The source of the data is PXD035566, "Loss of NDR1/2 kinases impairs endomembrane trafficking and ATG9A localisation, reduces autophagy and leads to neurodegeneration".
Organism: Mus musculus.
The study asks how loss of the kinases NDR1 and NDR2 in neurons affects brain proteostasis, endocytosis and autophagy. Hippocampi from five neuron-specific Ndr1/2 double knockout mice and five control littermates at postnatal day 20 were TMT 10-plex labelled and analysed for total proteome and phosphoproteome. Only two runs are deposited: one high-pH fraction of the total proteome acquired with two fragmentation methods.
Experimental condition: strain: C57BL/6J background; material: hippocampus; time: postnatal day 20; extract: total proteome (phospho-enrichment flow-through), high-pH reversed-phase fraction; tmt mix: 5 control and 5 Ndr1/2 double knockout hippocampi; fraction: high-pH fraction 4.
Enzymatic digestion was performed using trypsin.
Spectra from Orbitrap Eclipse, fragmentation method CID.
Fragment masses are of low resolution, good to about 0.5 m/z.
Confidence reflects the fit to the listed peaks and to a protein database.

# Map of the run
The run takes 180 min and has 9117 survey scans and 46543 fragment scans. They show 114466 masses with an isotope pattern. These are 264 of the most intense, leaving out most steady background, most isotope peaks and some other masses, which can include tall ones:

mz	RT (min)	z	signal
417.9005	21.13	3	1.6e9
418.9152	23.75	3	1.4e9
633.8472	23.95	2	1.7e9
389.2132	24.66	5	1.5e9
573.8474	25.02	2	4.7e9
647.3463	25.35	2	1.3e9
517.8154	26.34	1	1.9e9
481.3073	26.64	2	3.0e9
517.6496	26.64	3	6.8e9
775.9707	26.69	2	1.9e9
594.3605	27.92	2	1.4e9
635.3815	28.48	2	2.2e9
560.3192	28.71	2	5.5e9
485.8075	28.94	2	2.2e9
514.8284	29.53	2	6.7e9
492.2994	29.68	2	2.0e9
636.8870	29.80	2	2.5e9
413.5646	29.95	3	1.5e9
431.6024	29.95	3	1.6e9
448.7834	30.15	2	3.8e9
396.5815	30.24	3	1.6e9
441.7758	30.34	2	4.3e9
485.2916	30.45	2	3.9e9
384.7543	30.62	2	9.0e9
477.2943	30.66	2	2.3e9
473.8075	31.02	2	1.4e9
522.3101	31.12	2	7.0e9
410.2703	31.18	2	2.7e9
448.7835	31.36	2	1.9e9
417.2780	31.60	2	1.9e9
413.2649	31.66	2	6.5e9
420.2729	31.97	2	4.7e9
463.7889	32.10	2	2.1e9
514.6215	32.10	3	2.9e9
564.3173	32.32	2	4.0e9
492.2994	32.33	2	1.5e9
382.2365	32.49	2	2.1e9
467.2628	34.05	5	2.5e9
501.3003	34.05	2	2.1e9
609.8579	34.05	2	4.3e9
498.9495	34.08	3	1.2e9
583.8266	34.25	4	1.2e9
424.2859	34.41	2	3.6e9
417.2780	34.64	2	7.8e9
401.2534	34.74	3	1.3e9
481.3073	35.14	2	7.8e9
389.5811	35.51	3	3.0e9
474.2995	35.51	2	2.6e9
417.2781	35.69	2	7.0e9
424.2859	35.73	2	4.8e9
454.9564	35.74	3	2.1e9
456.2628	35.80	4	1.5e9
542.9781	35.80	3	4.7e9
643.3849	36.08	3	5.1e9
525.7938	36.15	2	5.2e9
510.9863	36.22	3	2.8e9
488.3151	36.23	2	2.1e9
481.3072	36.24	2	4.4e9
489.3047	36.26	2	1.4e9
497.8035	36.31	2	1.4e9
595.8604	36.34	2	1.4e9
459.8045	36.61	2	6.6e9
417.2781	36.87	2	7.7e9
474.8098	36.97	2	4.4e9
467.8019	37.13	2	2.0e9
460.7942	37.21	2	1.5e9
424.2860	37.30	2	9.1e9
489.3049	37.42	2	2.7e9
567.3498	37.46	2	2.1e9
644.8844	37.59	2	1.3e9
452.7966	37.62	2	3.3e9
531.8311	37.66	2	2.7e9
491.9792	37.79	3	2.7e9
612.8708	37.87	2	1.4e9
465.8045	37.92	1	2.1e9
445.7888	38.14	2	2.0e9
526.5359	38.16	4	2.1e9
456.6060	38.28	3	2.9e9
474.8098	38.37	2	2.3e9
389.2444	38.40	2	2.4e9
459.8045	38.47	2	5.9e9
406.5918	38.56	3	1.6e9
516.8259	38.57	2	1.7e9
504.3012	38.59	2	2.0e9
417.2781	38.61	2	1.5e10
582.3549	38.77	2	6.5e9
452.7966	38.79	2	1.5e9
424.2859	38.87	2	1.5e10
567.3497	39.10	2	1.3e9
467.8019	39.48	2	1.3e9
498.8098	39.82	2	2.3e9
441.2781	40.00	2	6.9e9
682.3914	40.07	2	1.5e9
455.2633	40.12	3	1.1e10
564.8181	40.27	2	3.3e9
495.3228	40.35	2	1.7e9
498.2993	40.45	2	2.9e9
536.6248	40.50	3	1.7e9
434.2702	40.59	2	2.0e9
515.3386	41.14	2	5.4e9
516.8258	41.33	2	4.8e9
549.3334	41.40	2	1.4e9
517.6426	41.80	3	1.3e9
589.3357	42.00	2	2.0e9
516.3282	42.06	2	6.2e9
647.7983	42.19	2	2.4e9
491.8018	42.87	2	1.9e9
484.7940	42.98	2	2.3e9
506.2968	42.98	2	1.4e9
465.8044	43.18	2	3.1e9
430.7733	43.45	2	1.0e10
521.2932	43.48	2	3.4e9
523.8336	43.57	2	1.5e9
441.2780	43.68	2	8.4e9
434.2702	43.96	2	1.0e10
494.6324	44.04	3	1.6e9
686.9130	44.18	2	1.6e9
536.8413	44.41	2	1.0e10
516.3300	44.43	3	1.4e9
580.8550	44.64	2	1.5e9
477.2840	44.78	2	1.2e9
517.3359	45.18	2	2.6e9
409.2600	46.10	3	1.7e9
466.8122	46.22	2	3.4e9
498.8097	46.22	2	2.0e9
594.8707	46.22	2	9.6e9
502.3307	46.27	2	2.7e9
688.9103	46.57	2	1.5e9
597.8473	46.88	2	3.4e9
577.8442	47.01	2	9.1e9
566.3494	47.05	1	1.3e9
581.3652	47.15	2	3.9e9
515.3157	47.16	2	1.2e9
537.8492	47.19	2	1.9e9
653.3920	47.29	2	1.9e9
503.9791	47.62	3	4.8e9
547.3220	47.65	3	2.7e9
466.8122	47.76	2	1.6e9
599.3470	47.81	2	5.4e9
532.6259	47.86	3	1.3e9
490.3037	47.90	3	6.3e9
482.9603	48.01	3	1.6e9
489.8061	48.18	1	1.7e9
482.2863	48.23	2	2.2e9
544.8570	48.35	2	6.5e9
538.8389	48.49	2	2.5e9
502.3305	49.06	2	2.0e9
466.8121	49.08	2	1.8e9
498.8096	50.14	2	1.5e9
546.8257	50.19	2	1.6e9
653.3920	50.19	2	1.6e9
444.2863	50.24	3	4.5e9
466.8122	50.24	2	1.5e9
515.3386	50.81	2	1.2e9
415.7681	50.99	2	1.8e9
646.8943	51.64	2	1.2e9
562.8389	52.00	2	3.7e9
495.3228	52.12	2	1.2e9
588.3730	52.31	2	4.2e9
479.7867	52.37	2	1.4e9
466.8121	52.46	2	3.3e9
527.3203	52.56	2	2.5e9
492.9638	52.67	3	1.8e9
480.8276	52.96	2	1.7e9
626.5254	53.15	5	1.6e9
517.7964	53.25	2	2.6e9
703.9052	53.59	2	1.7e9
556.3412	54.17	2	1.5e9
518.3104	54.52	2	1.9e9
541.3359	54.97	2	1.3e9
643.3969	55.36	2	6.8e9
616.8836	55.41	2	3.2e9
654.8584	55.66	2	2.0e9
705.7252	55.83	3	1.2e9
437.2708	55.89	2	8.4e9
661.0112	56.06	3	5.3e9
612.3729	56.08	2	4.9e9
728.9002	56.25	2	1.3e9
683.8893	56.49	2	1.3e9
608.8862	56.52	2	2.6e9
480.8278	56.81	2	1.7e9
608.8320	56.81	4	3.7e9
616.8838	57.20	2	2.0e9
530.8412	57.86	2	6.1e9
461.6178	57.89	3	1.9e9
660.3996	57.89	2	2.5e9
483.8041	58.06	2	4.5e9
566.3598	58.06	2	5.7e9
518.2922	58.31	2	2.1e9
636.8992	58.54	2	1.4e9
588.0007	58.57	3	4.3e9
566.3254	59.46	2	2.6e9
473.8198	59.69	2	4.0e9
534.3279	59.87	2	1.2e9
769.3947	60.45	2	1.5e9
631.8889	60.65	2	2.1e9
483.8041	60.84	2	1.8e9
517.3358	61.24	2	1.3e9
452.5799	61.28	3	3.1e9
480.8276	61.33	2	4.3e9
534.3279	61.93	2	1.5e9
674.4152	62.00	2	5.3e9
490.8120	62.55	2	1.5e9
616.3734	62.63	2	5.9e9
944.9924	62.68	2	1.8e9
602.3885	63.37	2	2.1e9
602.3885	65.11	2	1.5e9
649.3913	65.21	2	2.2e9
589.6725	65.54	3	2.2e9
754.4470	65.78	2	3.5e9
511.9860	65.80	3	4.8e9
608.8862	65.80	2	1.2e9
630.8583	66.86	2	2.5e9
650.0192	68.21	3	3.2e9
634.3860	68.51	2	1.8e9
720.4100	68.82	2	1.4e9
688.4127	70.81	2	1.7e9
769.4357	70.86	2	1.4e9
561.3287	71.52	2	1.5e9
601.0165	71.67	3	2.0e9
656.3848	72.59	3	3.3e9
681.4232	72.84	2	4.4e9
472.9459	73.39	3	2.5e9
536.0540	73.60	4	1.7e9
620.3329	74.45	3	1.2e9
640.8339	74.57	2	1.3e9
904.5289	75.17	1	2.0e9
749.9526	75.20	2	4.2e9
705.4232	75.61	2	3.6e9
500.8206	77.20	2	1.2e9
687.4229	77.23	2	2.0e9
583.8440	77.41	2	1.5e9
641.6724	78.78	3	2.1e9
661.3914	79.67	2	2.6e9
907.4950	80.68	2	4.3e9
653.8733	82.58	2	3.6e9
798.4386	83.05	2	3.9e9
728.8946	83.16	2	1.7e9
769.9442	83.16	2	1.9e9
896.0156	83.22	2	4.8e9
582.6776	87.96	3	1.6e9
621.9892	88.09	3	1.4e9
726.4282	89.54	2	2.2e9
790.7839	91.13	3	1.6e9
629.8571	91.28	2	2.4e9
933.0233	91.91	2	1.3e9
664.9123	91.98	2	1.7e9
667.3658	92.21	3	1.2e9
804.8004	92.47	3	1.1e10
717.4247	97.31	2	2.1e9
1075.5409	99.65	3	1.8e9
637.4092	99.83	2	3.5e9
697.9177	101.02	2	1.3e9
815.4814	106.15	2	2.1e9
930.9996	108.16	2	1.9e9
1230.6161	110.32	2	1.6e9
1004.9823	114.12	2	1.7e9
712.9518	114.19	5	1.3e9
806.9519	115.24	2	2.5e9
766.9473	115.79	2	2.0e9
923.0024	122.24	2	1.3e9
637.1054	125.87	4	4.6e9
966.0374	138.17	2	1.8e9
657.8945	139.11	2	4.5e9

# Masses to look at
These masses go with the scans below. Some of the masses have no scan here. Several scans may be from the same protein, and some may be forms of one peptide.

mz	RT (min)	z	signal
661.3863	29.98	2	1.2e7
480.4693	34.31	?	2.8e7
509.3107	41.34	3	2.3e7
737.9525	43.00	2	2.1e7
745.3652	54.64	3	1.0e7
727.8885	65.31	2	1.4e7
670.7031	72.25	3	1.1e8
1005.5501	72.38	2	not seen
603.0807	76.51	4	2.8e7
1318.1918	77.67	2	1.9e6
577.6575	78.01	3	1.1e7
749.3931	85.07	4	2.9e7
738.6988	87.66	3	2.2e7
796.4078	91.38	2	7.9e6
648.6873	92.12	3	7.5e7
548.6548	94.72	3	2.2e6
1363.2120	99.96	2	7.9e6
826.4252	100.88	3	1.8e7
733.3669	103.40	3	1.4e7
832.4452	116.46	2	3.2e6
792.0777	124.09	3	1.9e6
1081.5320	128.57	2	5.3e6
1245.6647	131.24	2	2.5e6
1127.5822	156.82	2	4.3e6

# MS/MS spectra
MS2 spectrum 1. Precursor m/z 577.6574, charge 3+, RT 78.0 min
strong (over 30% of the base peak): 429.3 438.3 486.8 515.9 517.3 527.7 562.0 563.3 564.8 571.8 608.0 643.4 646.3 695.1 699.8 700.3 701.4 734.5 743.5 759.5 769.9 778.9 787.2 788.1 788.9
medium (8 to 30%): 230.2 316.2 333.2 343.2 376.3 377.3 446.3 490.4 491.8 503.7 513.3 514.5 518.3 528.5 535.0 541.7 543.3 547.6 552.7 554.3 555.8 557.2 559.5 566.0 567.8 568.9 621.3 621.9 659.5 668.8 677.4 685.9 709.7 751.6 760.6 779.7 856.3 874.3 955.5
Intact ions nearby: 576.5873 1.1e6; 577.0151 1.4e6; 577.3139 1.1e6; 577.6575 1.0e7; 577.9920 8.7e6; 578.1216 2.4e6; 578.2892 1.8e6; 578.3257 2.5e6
Suggested sequence: [TMT6plex]-LAGTERDLEAISAR 99%
Protein: Spectrin beta chain (Sptbn2, Q68FG2)
Peak assignments:
y3	333.2
y4	446.3
y5	517.3
y6	646.3
y7	759.5
y8	874.3
y9²⁺	515.9
y12²⁺	659.5
y13²⁺	695.1
b1	343.2
b5	701.4
b7²⁺	486.8
b8²⁺	543.3
b9²⁺	608.0
b10²⁺	643.4
b11²⁺	699.8
b12²⁺	743.5
b13²⁺	778.9
y3-NH3	316.2
b4-H2O	554.3
p-H2O³⁺	571.8
y5 iso1	518.3
y7 iso1	760.6

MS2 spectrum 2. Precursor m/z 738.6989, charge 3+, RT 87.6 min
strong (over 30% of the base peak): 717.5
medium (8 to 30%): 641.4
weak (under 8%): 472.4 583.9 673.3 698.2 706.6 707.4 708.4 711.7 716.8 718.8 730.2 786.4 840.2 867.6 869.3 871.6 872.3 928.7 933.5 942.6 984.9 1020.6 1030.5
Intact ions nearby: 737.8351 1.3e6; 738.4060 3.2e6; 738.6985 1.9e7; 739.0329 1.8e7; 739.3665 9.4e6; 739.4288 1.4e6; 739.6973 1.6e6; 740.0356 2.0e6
Suggested sequence: [TMT6plex]-ADRFSSC[Carbamidomethyl]IDM[Oxidation]GQELLAR 90%
Protein: Spectrin beta chain (Sptbn2, Q68FG2)
Peak assignments:
y8	933.5
b9²⁺	641.4

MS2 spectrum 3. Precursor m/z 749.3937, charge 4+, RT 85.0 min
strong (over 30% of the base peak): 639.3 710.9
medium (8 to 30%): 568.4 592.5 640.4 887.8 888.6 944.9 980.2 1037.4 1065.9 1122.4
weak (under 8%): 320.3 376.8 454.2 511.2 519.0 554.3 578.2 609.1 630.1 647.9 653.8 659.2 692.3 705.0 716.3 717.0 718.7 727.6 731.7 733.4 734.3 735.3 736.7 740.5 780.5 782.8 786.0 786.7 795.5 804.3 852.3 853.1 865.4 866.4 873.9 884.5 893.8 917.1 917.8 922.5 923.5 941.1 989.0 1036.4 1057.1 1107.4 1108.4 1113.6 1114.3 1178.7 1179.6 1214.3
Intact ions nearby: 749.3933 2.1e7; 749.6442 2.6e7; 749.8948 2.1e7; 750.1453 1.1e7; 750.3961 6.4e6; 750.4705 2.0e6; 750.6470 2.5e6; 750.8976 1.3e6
Suggested sequence: [TMT6plex]-DTSTIGQERVDSANALANGLIAGGHAAR 99%
Protein: Spectrin beta chain (Sptbn2, Q68FG2)
Peak assignments:
y5	511.2
y6	568.4
y7	639.3
y8²⁺	376.8
y9	865.4
y10	922.5
y11	1036.4
y12	1107.4
b11²⁺	716.3
b13²⁺	795.5
b14²⁺	852.3
b15²⁺	887.8
b16²⁺	944.9
b17²⁺	980.2
b18²⁺	1037.4
b19²⁺	1065.9
b19³⁺	710.9
b20²⁺	1122.4
b21²⁺	1178.7
y7 iso1	640.4
y9 iso1	866.4
y10 iso1	923.5

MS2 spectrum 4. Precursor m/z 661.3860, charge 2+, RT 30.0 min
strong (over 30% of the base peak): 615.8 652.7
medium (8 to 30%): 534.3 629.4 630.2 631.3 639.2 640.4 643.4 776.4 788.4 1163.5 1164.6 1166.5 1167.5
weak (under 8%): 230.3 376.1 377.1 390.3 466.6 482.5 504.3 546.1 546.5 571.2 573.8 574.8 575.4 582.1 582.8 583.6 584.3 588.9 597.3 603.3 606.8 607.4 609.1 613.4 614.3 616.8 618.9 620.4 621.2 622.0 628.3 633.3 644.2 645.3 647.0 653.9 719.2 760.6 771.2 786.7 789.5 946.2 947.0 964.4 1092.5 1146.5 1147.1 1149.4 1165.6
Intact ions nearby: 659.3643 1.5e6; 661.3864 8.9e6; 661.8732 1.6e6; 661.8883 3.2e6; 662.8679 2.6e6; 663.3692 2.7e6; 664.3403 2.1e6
Suggested sequence: [TMT6plex]-C[Carbamidomethyl]RLEGTK[TMT6plex] 75%
Protein: SPARC-like protein 1 (Sparcl1, P70663), if the peptide is right
Peak assignments:
y1	376.1
y3	534.3
y5	776.4
b1	390.3
b4	788.4
y4-H2O	645.3
b4-NH3	771.2
a3	631.3
p-H2O²⁺	652.7
y1 iso1	377.1
b4 iso1	789.5

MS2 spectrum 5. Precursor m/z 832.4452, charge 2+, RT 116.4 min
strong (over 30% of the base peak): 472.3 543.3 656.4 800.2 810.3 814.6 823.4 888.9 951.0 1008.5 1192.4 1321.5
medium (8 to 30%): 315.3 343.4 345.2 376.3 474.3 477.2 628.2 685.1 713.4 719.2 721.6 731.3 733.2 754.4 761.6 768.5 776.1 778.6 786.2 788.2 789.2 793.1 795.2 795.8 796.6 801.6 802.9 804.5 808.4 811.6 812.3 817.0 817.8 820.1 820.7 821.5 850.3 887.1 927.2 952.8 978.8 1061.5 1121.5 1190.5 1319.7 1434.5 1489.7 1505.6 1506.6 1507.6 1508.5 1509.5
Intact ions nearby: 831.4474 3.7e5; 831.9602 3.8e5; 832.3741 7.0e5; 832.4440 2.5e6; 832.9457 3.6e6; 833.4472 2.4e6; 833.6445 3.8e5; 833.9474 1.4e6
Suggested sequence: [TMT6plex]-LEALGTGW[Trp->Kynurenin]EELGR 90%
Protein: Spectrin beta chain (Sptbn2, Q68FG2)
Peak assignments:
y3	345.2
y4	474.3
y7	850.3
y9	1008.5
y10	1121.5
y11	1192.4
y12	1321.5
b1	343.4
b2	472.3
b3	543.3
b4	656.4
b5	713.4
b6	814.6
b8	1061.5
b9	1190.5
b10	1319.7
b12	1489.7
a1	315.3
a4	628.2
p-H2O²⁺	823.4

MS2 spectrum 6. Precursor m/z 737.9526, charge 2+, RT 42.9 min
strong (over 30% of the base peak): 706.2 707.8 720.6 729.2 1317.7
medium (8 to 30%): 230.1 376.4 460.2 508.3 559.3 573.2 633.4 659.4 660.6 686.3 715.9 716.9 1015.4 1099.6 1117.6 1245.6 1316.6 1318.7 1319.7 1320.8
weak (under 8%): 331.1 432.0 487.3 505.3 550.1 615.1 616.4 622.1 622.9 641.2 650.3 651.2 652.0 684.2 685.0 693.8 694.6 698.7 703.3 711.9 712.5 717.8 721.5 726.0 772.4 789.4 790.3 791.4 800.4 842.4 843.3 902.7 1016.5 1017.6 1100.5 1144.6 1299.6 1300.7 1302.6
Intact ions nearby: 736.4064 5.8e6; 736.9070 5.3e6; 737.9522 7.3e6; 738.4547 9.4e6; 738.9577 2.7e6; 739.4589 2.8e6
Suggested sequence: [TMT6plex]-TELIRQEK[TMT6plex] 99%
Protein: Spectrin beta chain (Sptbn2, Q68FG2)
Peak assignments:
y1	376.4
y2	505.3
y3	633.4
y4	789.4
y6	1015.4
y6²⁺	508.3
y7	1144.6
b1	331.1
b2	460.2
b3	573.2
b4	686.3
b5	842.4
b7	1099.6
y2-H2O	487.3
y4-NH3	772.4
p-H2O²⁺	729.2
b5 iso1	843.3
y6 iso1	1016.5
b7 iso1	1100.5

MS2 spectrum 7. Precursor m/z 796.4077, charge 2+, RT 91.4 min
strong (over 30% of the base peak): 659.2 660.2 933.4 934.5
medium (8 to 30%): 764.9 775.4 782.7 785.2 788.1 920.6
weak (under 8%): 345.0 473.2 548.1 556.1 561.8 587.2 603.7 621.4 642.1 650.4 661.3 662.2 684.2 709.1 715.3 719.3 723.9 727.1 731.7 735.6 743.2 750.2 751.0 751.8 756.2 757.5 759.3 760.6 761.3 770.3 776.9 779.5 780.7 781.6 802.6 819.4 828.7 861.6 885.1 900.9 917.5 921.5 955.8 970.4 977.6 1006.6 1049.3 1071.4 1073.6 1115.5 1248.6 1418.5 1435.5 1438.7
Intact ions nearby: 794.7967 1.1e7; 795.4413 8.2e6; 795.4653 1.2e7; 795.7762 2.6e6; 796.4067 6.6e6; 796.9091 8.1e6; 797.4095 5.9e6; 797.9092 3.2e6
Suggested sequence: [TMT6plex]-DQADPQC[Carbamidomethyl]LFLR 85%
Protein: Spectrin beta chain (Sptbn2, Q68FG2)
Peak assignments:
y4	548.1
y7	933.4
b1	345.0
b2	473.2
b4	659.2
b5	756.2
b4-NH3	642.1
p-NH3²⁺	788.1

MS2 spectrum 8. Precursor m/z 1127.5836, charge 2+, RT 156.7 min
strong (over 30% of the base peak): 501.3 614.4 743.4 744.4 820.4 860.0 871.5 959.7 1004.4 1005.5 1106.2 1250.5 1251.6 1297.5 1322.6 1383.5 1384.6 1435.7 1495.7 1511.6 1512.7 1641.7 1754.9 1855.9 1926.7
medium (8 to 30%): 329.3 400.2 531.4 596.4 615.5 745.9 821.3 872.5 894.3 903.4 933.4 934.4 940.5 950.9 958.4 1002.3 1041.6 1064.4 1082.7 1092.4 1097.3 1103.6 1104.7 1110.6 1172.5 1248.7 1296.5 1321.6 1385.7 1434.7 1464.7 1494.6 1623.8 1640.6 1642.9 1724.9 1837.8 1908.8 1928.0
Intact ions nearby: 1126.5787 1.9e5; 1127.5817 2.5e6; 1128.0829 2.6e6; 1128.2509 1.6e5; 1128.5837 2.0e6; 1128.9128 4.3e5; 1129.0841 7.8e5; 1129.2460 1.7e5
Suggested sequence: [TMT6plex]-VATLEQSYEALC[Carbamidomethyl]ELAATR 99%
Protein: Spectrin beta chain (Sptbn2, Q68FG2)
Peak assignments:
y5	531.4
y7	820.4
y8	933.4
y9	1004.4
y11	1296.5
y12	1383.5
y13	1511.6
y14	1640.6
b1	329.3
b2	400.2
b3	501.3
b4	614.4
b5	743.4
b6	871.5
b7	958.4
b9	1250.5
b10	1321.6
b11	1434.7
y13-NH3	1494.6
y14-NH3	1623.8
y16-NH3	1837.8
y17-NH3	1908.8
b4-H2O	596.4
b7-H2O	940.5
b8-H2O	1103.6
b5 iso1	744.4
y7 iso1	821.3
b6 iso1	872.5
y8 iso1	934.4
b8-H2O iso1	1104.7

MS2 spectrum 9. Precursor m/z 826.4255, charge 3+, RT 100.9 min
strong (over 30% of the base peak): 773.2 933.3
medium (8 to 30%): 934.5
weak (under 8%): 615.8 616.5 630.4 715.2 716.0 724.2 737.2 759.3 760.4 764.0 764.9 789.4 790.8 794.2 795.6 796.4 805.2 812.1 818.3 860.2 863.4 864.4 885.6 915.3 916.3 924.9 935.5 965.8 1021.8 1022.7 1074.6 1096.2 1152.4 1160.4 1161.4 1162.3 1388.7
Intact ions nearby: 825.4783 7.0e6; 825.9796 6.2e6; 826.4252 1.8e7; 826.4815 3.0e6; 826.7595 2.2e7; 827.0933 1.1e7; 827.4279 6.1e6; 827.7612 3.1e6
Suggested sequence: [TMT6plex]-TLGEEVTRDQADPQC[Carbamidomethyl]LFLR 99%
Protein: Spectrin beta chain (Sptbn2, Q68FG2)
Peak assignments:
y7	933.3
y14²⁺	860.2
y15²⁺	924.9
b5	759.3
b12²⁺	773.2
b12-H2O²⁺	764.0
b5 iso1	760.4
y7 iso1	934.5

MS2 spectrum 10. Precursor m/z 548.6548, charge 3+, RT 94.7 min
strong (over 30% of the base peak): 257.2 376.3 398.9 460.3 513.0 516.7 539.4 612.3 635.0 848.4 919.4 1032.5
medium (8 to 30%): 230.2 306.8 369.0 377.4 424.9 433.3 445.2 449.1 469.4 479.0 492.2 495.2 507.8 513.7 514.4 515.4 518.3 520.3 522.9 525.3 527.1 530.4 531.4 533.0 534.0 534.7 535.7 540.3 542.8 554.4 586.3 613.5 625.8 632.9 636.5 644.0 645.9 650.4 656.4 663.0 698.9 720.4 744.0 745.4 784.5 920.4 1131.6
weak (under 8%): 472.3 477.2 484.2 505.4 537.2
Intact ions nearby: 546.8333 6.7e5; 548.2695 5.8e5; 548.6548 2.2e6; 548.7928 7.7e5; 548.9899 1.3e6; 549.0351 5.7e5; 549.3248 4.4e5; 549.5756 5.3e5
Suggested sequence: [TMT6plex]-DGLAFN[Deamidated]AIVHK[TMT6plex] 98%
Protein: Spectrin beta chain (Sptbn2, Q68FG2)
Peak assignments:
y1	376.3
y2²⁺	257.2
y3	612.3
y3²⁺	306.8
y5²⁺	398.9
y10²⁺	650.4
b4	586.3
b6	848.4
b6²⁺	424.9
b7	919.4
b7²⁺	460.3
b8	1032.5
b8²⁺	516.7
b9	1131.6
b10²⁺	635.0
b8-H2O²⁺	507.8
b10-H2O²⁺	625.8
p-H2O³⁺	542.8
y1 iso1	377.4
b7 iso1	920.4

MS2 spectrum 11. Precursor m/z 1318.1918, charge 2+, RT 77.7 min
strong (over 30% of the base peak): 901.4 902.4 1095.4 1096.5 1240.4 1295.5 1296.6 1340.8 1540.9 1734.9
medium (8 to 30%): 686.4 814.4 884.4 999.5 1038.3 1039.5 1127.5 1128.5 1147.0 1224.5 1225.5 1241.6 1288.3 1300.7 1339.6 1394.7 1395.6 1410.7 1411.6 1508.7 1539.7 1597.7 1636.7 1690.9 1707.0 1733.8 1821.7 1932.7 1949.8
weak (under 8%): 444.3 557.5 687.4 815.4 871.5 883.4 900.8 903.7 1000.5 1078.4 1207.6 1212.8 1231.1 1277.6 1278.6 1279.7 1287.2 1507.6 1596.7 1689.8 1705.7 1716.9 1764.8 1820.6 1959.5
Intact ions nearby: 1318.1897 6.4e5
Suggested sequence: [TMT6plex]-LTLEQGQQ[Deamidated]LVAEGHPGANQASTR 40%; [TMT6plex]-LTLEQGQQLVAEGHPGANQASTR as its M+1 isotope 30%; [TMT6plex]-LTLEQGQ[Deamidated]QLVAEGHPGANQASTR 5%; [TMT6plex]-LTLEQGQQLVAEGHPGAN[Deamidated]QASTR 5%
Deamidation and a 13C precursor both add about 1 Da.
Protein: Spectrin beta chain (Sptbn2, Q68FG2)
Peak assignments (best match):
y9	901.4
y11	1095.4
y12	1224.5
y13	1295.5
y14	1394.7
y15	1507.6
y16	1636.7
y17	1764.8
y19	1949.8
y21²⁺	1096.5
y22²⁺	1147.0
b2	444.3
b3	557.5
b4	686.4
b5	814.4
b6	871.5
b7	999.5
b8	1128.5
b9	1241.6
b10	1340.8
b11	1411.6
b12	1540.9
b13	1597.7
b14	1734.9
b22²⁺	1231.1
y9-H2O	883.4
y9-NH3	884.4
y11-NH3	1078.4
y13-H2O	1277.6
y13-NH3	1278.6
b14-H2O	1716.9
b4 iso1	687.4
b5 iso1	815.4
y9 iso1	902.4
b7 iso1	1000.5
y12 iso1	1225.5
y13-NH3 iso1	1279.7
y14 iso1	1395.6

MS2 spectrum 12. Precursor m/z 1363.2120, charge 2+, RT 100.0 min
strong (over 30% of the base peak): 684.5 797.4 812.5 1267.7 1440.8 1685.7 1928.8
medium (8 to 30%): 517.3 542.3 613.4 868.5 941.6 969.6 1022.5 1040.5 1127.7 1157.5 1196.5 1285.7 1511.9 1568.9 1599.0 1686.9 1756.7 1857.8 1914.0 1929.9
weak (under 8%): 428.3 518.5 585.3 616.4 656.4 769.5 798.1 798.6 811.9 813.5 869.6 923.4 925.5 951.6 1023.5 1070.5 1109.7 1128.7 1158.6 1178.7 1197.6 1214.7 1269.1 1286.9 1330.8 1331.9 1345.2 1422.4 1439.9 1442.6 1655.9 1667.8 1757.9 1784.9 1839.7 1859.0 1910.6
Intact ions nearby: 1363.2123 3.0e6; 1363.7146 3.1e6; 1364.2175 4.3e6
Suggested sequence: [TMT6plex]-VVNAAIATASSAPGESEEPVVPSASR 99%
Protein: Spectrin beta chain (Sptbn2, Q68FG2)
Peak assignments:
y5	517.3
y6	616.4
y8	812.5
y10	1070.5
y11	1157.5
y14	1440.8
y15	1511.9
y16	1599.0
y17	1685.7
y18	1756.7
y19	1857.8
y20	1928.8
b2	428.3
b3	542.3
b4	613.4
b5	684.5
b6	797.4
b7	868.5
b8	969.6
b9	1040.5
b10	1127.7
b11	1214.7
b12	1285.7
b14	1439.9
b15	1568.9
b16	1655.9
b17	1784.9
b18	1914.0
y9-H2O	923.4
y17-H2O	1667.8
b8-H2O	951.6
b9-H2O	1022.5
b10-H2O	1109.7
b11-H2O	1196.5
b12-H2O	1267.7
a4	585.3
a5	656.4
a6	769.5
y9 or a8	941.6
y5 iso1	518.5
y8 iso1	813.5
b7 iso1	869.6
b10 iso1	1128.7
y11 iso1	1158.6
b12 iso1	1286.9
y17 iso1	1686.9
y18 iso1	1757.9
y19 iso1	1859.0
y20 iso1	1929.9

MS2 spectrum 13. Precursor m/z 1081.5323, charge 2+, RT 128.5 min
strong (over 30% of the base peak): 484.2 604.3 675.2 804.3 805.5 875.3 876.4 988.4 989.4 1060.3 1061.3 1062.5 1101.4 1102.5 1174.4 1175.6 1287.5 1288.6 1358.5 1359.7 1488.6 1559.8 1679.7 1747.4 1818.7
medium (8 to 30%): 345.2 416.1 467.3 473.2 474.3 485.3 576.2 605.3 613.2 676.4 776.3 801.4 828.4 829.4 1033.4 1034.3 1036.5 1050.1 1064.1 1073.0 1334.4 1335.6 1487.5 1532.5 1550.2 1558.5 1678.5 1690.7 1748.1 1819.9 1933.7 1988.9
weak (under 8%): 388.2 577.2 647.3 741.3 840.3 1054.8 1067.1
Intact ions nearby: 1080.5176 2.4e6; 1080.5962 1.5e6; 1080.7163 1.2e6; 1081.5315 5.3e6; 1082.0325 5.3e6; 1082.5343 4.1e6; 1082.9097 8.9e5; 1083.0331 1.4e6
Suggested sequence: [TMT6plex]-DAGMAEAWLC[Carbamidomethyl]SQEPLVR 99%
Protein: Spectrin beta chain (Sptbn2, Q68FG2)
Peak assignments:
y4	484.2
y5	613.2
y6	741.3
y7	828.4
y8	988.4
y9	1101.4
y10	1287.5
y11	1358.5
y12	1487.5
b1	345.2
b2	416.1
b3	473.2
b4	604.3
b5	675.2
b6	804.3
b7	875.3
b8	1061.3
b9	1174.4
b10	1334.4
b13	1678.5
b12-NH3	1532.5
a2	388.2
a4	576.2
a5	647.3
a6	776.3
a8	1033.4
b3 iso1	474.3
y4 iso1	485.3
b4 iso1	605.3
b5 iso1	676.4
b6 iso1	805.5
y7 iso1	829.4
b7 iso1	876.4
b10 iso1	1335.6

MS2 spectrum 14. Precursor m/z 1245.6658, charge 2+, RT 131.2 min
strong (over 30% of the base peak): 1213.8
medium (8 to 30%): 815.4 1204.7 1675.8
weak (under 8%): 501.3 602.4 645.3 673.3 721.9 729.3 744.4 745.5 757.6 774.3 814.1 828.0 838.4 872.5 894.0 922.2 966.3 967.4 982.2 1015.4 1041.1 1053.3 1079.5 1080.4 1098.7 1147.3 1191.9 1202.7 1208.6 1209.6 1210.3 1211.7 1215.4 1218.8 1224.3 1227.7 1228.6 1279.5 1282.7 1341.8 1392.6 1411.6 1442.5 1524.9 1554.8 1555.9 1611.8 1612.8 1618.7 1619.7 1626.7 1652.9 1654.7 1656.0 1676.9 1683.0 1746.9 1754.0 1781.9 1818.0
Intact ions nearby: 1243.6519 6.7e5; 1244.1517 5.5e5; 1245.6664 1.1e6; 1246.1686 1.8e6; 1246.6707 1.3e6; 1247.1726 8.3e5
Suggested sequence: [TMT6plex]-TLGTAAAGPELAELQEM[Oxidation]WK[TMT6plex] 99%
Protein: Spectrin beta chain (Sptbn2, Q68FG2)
Peak assignments:
y11	1618.7
y12	1675.8
y13	1746.9
y14	1818.0
b4	602.4
b5	673.3
b6	744.4
b7	815.4
b8	872.5
b10	1098.7
b11	1211.7
b13	1411.6
b14	1524.9
b16	1781.9
a5	645.3
a16	1754.0
b6 iso1	745.5
y11 iso1	1619.7
y12 iso1	1676.9

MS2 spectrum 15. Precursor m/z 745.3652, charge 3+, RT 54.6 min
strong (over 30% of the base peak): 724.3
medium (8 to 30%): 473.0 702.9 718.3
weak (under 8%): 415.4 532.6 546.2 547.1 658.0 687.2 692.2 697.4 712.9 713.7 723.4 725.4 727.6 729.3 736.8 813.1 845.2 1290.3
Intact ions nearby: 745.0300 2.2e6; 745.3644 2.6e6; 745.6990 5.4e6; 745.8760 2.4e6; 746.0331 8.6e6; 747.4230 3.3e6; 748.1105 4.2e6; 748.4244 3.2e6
Suggested sequence: [TMT6plex]-K[TMT6plex]LEDFM[Oxidation]STM[Oxidation]DANGER 90%
Protein: Spectrin beta chain (Sptbn2, Q68FG2)
Peak assignments:
y5	546.2
y12²⁺	702.9
b4²⁺	473.0
b8²⁺	713.7
b10²⁺	845.2

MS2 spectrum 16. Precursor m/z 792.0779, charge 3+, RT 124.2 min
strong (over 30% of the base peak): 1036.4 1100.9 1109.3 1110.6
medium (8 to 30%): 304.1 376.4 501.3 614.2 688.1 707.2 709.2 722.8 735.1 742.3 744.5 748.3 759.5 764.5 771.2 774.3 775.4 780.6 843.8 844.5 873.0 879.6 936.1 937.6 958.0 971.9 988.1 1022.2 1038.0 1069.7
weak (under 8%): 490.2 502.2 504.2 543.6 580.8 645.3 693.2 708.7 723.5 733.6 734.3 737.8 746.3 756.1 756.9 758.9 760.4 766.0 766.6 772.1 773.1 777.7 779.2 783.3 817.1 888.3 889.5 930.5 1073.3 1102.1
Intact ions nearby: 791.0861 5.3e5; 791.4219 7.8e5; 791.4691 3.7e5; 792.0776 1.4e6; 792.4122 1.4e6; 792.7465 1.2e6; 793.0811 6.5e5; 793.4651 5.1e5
Suggested sequence: [TMT6plex]-AAELQAQW[Dioxidation]ERLEALAEER 80%
Protein: Spectrin beta chain (Sptbn2, Q68FG2), if the peptide is right
Peak assignments:
y2	304.1
y4	504.2
y6	688.1
y8	930.5
y13²⁺	817.1
y15²⁺	937.6
y17²⁺	1038.0
b3	501.3
b4	614.2
b5	742.3
b10²⁺	722.8
b12²⁺	843.8
b13²⁺	879.6
b14²⁺	936.1
b15²⁺	971.9
b16²⁺	1036.4
b17²⁺	1100.9

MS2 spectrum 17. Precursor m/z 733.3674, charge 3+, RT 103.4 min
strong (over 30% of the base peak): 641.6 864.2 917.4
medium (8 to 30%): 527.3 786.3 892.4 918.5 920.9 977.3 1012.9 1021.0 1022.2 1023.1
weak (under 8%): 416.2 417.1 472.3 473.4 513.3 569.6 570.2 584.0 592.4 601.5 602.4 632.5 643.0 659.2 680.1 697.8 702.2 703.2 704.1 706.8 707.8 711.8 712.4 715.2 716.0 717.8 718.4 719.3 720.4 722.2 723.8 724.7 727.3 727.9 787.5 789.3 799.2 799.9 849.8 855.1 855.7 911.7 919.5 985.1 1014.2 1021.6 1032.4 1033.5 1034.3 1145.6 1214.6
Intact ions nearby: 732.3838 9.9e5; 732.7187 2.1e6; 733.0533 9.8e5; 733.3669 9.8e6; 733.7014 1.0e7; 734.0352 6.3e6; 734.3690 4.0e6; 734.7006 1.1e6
Suggested sequence: [TMT6plex]-ADRFSSC[Carbamidomethyl]IDMGQELLAR 99%
Protein: Spectrin beta chain (Sptbn2, Q68FG2)
Peak assignments:
y4	472.3
y7	786.3
y8	917.4
y9	1032.4
y10	1145.6
y15²⁺	892.4
b2	416.2
b4	719.3
b7²⁺	527.3
b8²⁺	584.0
b9²⁺	641.6
b10²⁺	706.8
b13²⁺	864.2
b14²⁺	920.9
b15²⁺	977.3
b16²⁺	1012.9
b4 iso1	720.4
y7 iso1	787.5
y8 iso1	918.5
y9 iso1	1033.5

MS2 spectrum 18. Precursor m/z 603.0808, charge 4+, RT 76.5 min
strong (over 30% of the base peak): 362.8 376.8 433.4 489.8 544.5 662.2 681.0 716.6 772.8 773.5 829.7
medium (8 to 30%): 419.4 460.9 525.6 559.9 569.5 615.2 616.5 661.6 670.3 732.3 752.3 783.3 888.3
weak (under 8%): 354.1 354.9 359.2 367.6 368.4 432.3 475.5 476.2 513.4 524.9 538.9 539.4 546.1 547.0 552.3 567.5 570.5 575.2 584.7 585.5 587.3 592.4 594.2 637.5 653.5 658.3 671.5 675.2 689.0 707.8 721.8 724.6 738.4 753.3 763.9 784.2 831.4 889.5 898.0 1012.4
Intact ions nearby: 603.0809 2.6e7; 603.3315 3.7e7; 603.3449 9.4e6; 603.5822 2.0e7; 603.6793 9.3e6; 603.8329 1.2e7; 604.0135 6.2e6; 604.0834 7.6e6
Suggested sequence: [TMT6plex]-EQQHLLASADTGRDLTGVLR 99%
Protein: Spectrin beta chain (Sptbn2, Q68FG2)
Peak assignments:
y6	658.3
y7	773.5
y10²⁺	544.5
y12²⁺	637.5
y13²⁺	681.0
y14²⁺	716.6
y15²⁺	772.8
y16²⁺	829.7
y17²⁺	898.0
b1	359.2
b3	615.2
b4	752.3
b4²⁺	376.8
b5²⁺	433.4
b6²⁺	489.8
b7²⁺	525.6
b10²⁺	662.2
y12-H2O³⁺	419.4
b8-H2O²⁺	559.9
a3	587.3
b12-NH3²⁺ or b12-H2O²⁺	732.3
b4 iso1	753.3

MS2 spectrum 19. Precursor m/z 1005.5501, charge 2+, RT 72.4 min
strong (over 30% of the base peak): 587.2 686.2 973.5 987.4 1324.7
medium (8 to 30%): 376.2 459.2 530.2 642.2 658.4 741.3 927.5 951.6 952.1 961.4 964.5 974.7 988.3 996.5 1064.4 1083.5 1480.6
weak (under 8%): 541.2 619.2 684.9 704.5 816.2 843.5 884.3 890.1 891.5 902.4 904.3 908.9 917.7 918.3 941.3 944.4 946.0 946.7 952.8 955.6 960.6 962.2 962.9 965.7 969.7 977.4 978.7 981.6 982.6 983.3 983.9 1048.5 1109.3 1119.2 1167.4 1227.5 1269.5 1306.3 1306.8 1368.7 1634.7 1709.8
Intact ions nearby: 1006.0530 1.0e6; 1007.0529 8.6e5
Suggested sequence: [TMT6plex]-AASAGVPYHGEVPVSLAR 99%
Protein: Spectrin beta chain (Sptbn2, Q68FG2)
Peak assignments:
y6	642.2
y7	741.3
y9	927.5
y10	1064.4
y11	1227.5
y12	1324.7
y14	1480.6
y17	1709.8
b3	459.2
b4	530.2
b5	587.2
b6	686.2
b9	1083.5
b11	1269.5
b12	1368.7
a6	658.4
p-H2O²⁺	996.5

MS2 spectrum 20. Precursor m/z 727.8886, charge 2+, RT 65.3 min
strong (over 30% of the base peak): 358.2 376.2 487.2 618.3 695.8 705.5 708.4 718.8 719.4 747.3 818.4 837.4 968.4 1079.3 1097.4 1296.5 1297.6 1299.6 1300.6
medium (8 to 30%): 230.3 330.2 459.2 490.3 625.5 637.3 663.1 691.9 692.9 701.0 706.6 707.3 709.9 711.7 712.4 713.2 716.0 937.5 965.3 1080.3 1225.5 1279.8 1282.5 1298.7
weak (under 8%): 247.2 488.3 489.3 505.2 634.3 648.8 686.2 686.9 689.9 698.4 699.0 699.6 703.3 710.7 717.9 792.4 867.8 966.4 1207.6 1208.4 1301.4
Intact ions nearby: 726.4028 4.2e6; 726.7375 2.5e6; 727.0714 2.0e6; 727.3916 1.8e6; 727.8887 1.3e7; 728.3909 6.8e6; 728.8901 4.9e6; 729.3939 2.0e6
Suggested sequence: [TMT6plex]-QEMEAFNK[TMT6plex] 99%
Protein: Spectrin beta chain (Sptbn2, Q68FG2)
Peak assignments:
y1	376.2
y2	490.3
y3	637.3
y4	708.4
y5	837.4
y6	968.4
y7	1097.4
b1	358.2
b2	487.2
b3	618.3
b4	747.3
b5	818.4
b6	965.3
b7	1079.3
a1	330.2
a2	459.2
p-H2O²⁺	718.8
b2 iso1	488.3
b6 iso1	966.4
b7 iso1	1080.3

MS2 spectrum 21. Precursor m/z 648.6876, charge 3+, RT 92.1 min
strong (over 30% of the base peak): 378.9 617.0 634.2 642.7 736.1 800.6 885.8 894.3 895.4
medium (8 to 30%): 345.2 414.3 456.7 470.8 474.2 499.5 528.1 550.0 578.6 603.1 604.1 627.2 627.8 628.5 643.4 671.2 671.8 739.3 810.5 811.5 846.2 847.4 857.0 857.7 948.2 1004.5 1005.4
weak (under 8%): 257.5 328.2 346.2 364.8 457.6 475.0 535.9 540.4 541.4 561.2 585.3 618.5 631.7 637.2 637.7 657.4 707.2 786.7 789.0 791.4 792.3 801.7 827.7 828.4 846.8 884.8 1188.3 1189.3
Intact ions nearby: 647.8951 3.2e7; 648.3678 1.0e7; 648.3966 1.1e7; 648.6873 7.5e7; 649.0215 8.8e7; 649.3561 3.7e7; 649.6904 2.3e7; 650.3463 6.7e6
Suggested sequence: [TMT6plex]-QRLEALGTGWEELGR 99%
Protein: Spectrin beta chain (Sptbn2, Q68FG2)
Peak assignments:
y3	345.2
y4	474.2
y5	603.1
y7	846.2
y9	1004.5
y11	1188.3
b3	627.2
b4²⁺	378.9
b5²⁺	414.3
b6²⁺	470.8
b7²⁺	499.5
b8²⁺	550.0
b9²⁺	578.6
b10²⁺	671.8
b11²⁺	736.1
b12²⁺	800.6
b13²⁺	857.0
b14²⁺	885.8
y3-NH3	328.2
y5-H2O	585.3
b4-NH3	739.3
b5-NH3	810.5
b12-H2O²⁺	791.4
p-H2O³⁺	642.7
y4 iso1	475.0
y9 iso1	1005.4
y11 iso1	1189.3

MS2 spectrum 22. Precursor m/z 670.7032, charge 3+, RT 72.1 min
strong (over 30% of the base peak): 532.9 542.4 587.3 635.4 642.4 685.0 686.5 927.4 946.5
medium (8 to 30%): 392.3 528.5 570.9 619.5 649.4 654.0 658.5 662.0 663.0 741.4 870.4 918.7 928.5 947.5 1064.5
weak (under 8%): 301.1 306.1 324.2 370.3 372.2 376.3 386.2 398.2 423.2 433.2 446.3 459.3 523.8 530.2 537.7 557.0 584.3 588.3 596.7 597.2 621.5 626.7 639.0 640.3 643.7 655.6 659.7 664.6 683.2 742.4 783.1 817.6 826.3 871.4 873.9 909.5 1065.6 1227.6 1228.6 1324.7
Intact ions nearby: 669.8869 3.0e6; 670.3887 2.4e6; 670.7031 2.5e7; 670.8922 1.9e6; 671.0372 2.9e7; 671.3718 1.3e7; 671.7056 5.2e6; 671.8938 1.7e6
The same neutral mass as scan 19, at another charge and at about the same time. Shared peaks include scan 19's b5, b6, y6, y7, y9, y10, y11 and y12.
Suggested sequence: [TMT6plex]-AASAGVPYHGEVPVSLAR 99%
Protein: Spectrin beta chain (Sptbn2, Q68FG2)
Peak assignments:
y4	446.3
y6	642.4
y7	741.4
y8	870.4
y9	927.4
y10	1064.5
y10²⁺	532.9
y11	1227.6
y12	1324.7
y12²⁺	663.0
b1	301.1
b2	372.2
b3	459.3
b4	530.2
b5	587.3
b6	686.5
b7²⁺	392.3
b8	946.5
b9²⁺	542.4
b10²⁺	570.9
b11²⁺	635.4
b12²⁺	685.0
b15²⁺	826.3
b17²⁺	918.7
y12-H2O²⁺	654.0
b5 iso1	588.3
y7 iso1	742.4
y8 iso1	871.4
y9 iso1	928.5
b8 iso1	947.5
y11 iso1	1228.6

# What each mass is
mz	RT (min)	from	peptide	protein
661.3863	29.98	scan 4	[TMT6plex]-C[Carbamidomethyl]RLEGTK[TMT6plex] (uncertain)	Sparcl1, if the peptide is right
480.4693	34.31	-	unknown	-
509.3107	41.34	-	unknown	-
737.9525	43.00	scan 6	[TMT6plex]-TELIRQEK[TMT6plex]	Sptbn2
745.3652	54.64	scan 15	[TMT6plex]-K[TMT6plex]LEDFM[Oxidation]STM[Oxidation]DANGER	Sptbn2
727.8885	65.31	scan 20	[TMT6plex]-QEMEAFNK[TMT6plex]	Sptbn2
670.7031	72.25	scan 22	[TMT6plex]-AASAGVPYHGEVPVSLAR	Sptbn2
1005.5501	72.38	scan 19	[TMT6plex]-AASAGVPYHGEVPVSLAR	Sptbn2
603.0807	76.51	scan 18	[TMT6plex]-EQQHLLASADTGRDLTGVLR	Sptbn2
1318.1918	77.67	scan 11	[TMT6plex]-LTLEQGQQ[Deamidated]LVAEGHPGANQASTR (uncertain)	Sptbn2
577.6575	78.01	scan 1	[TMT6plex]-LAGTERDLEAISAR	Sptbn2
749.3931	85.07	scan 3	[TMT6plex]-DTSTIGQERVDSANALANGLIAGGHAAR	Sptbn2
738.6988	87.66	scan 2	[TMT6plex]-ADRFSSC[Carbamidomethyl]IDM[Oxidation]GQELLAR	Sptbn2
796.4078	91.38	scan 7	[TMT6plex]-DQADPQC[Carbamidomethyl]LFLR	Sptbn2
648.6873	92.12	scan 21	[TMT6plex]-QRLEALGTGWEELGR	Sptbn2
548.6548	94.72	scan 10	[TMT6plex]-DGLAFN[Deamidated]AIVHK[TMT6plex]	Sptbn2
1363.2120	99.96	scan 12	[TMT6plex]-VVNAAIATASSAPGESEEPVVPSASR	Sptbn2
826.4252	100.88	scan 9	[TMT6plex]-TLGEEVTRDQADPQC[Carbamidomethyl]LFLR	Sptbn2
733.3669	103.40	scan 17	[TMT6plex]-ADRFSSC[Carbamidomethyl]IDMGQELLAR	Sptbn2
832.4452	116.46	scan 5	[TMT6plex]-LEALGTGW[Trp->Kynurenin]EELGR	Sptbn2
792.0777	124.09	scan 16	[TMT6plex]-AAELQAQW[Dioxidation]ERLEALAEER (uncertain)	Sptbn2, if the peptide is right
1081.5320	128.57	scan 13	[TMT6plex]-DAGMAEAWLC[Carbamidomethyl]SQEPLVR	Sptbn2
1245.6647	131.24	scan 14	[TMT6plex]-TLGTAAAGPELAELQEM[Oxidation]WK[TMT6plex]	Sptbn2
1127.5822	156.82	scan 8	[TMT6plex]-VATLEQSYEALC[Carbamidomethyl]ELAATR	Sptbn2

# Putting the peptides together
- Scans 1, 2, 3, 5, 6, 7, 8, 9, 10, 11, 12, 13, 14, 15, 17, 18, 19, 20, 21 and 22: 18 peptides of Spectrin beta chain (Sptbn2, Q68FG2). These scans cover residues 207-217, 415-422, 616-633, 659-678, 699-721, 1001-1014, 1126-1159, 1213-1227, 1553-1571, 1742-1769, 1960-1976, 2021-2037, 2229-2236, 2263-2280 and 2322-2347 of its 2388 residues. Scan 16 may belong here too.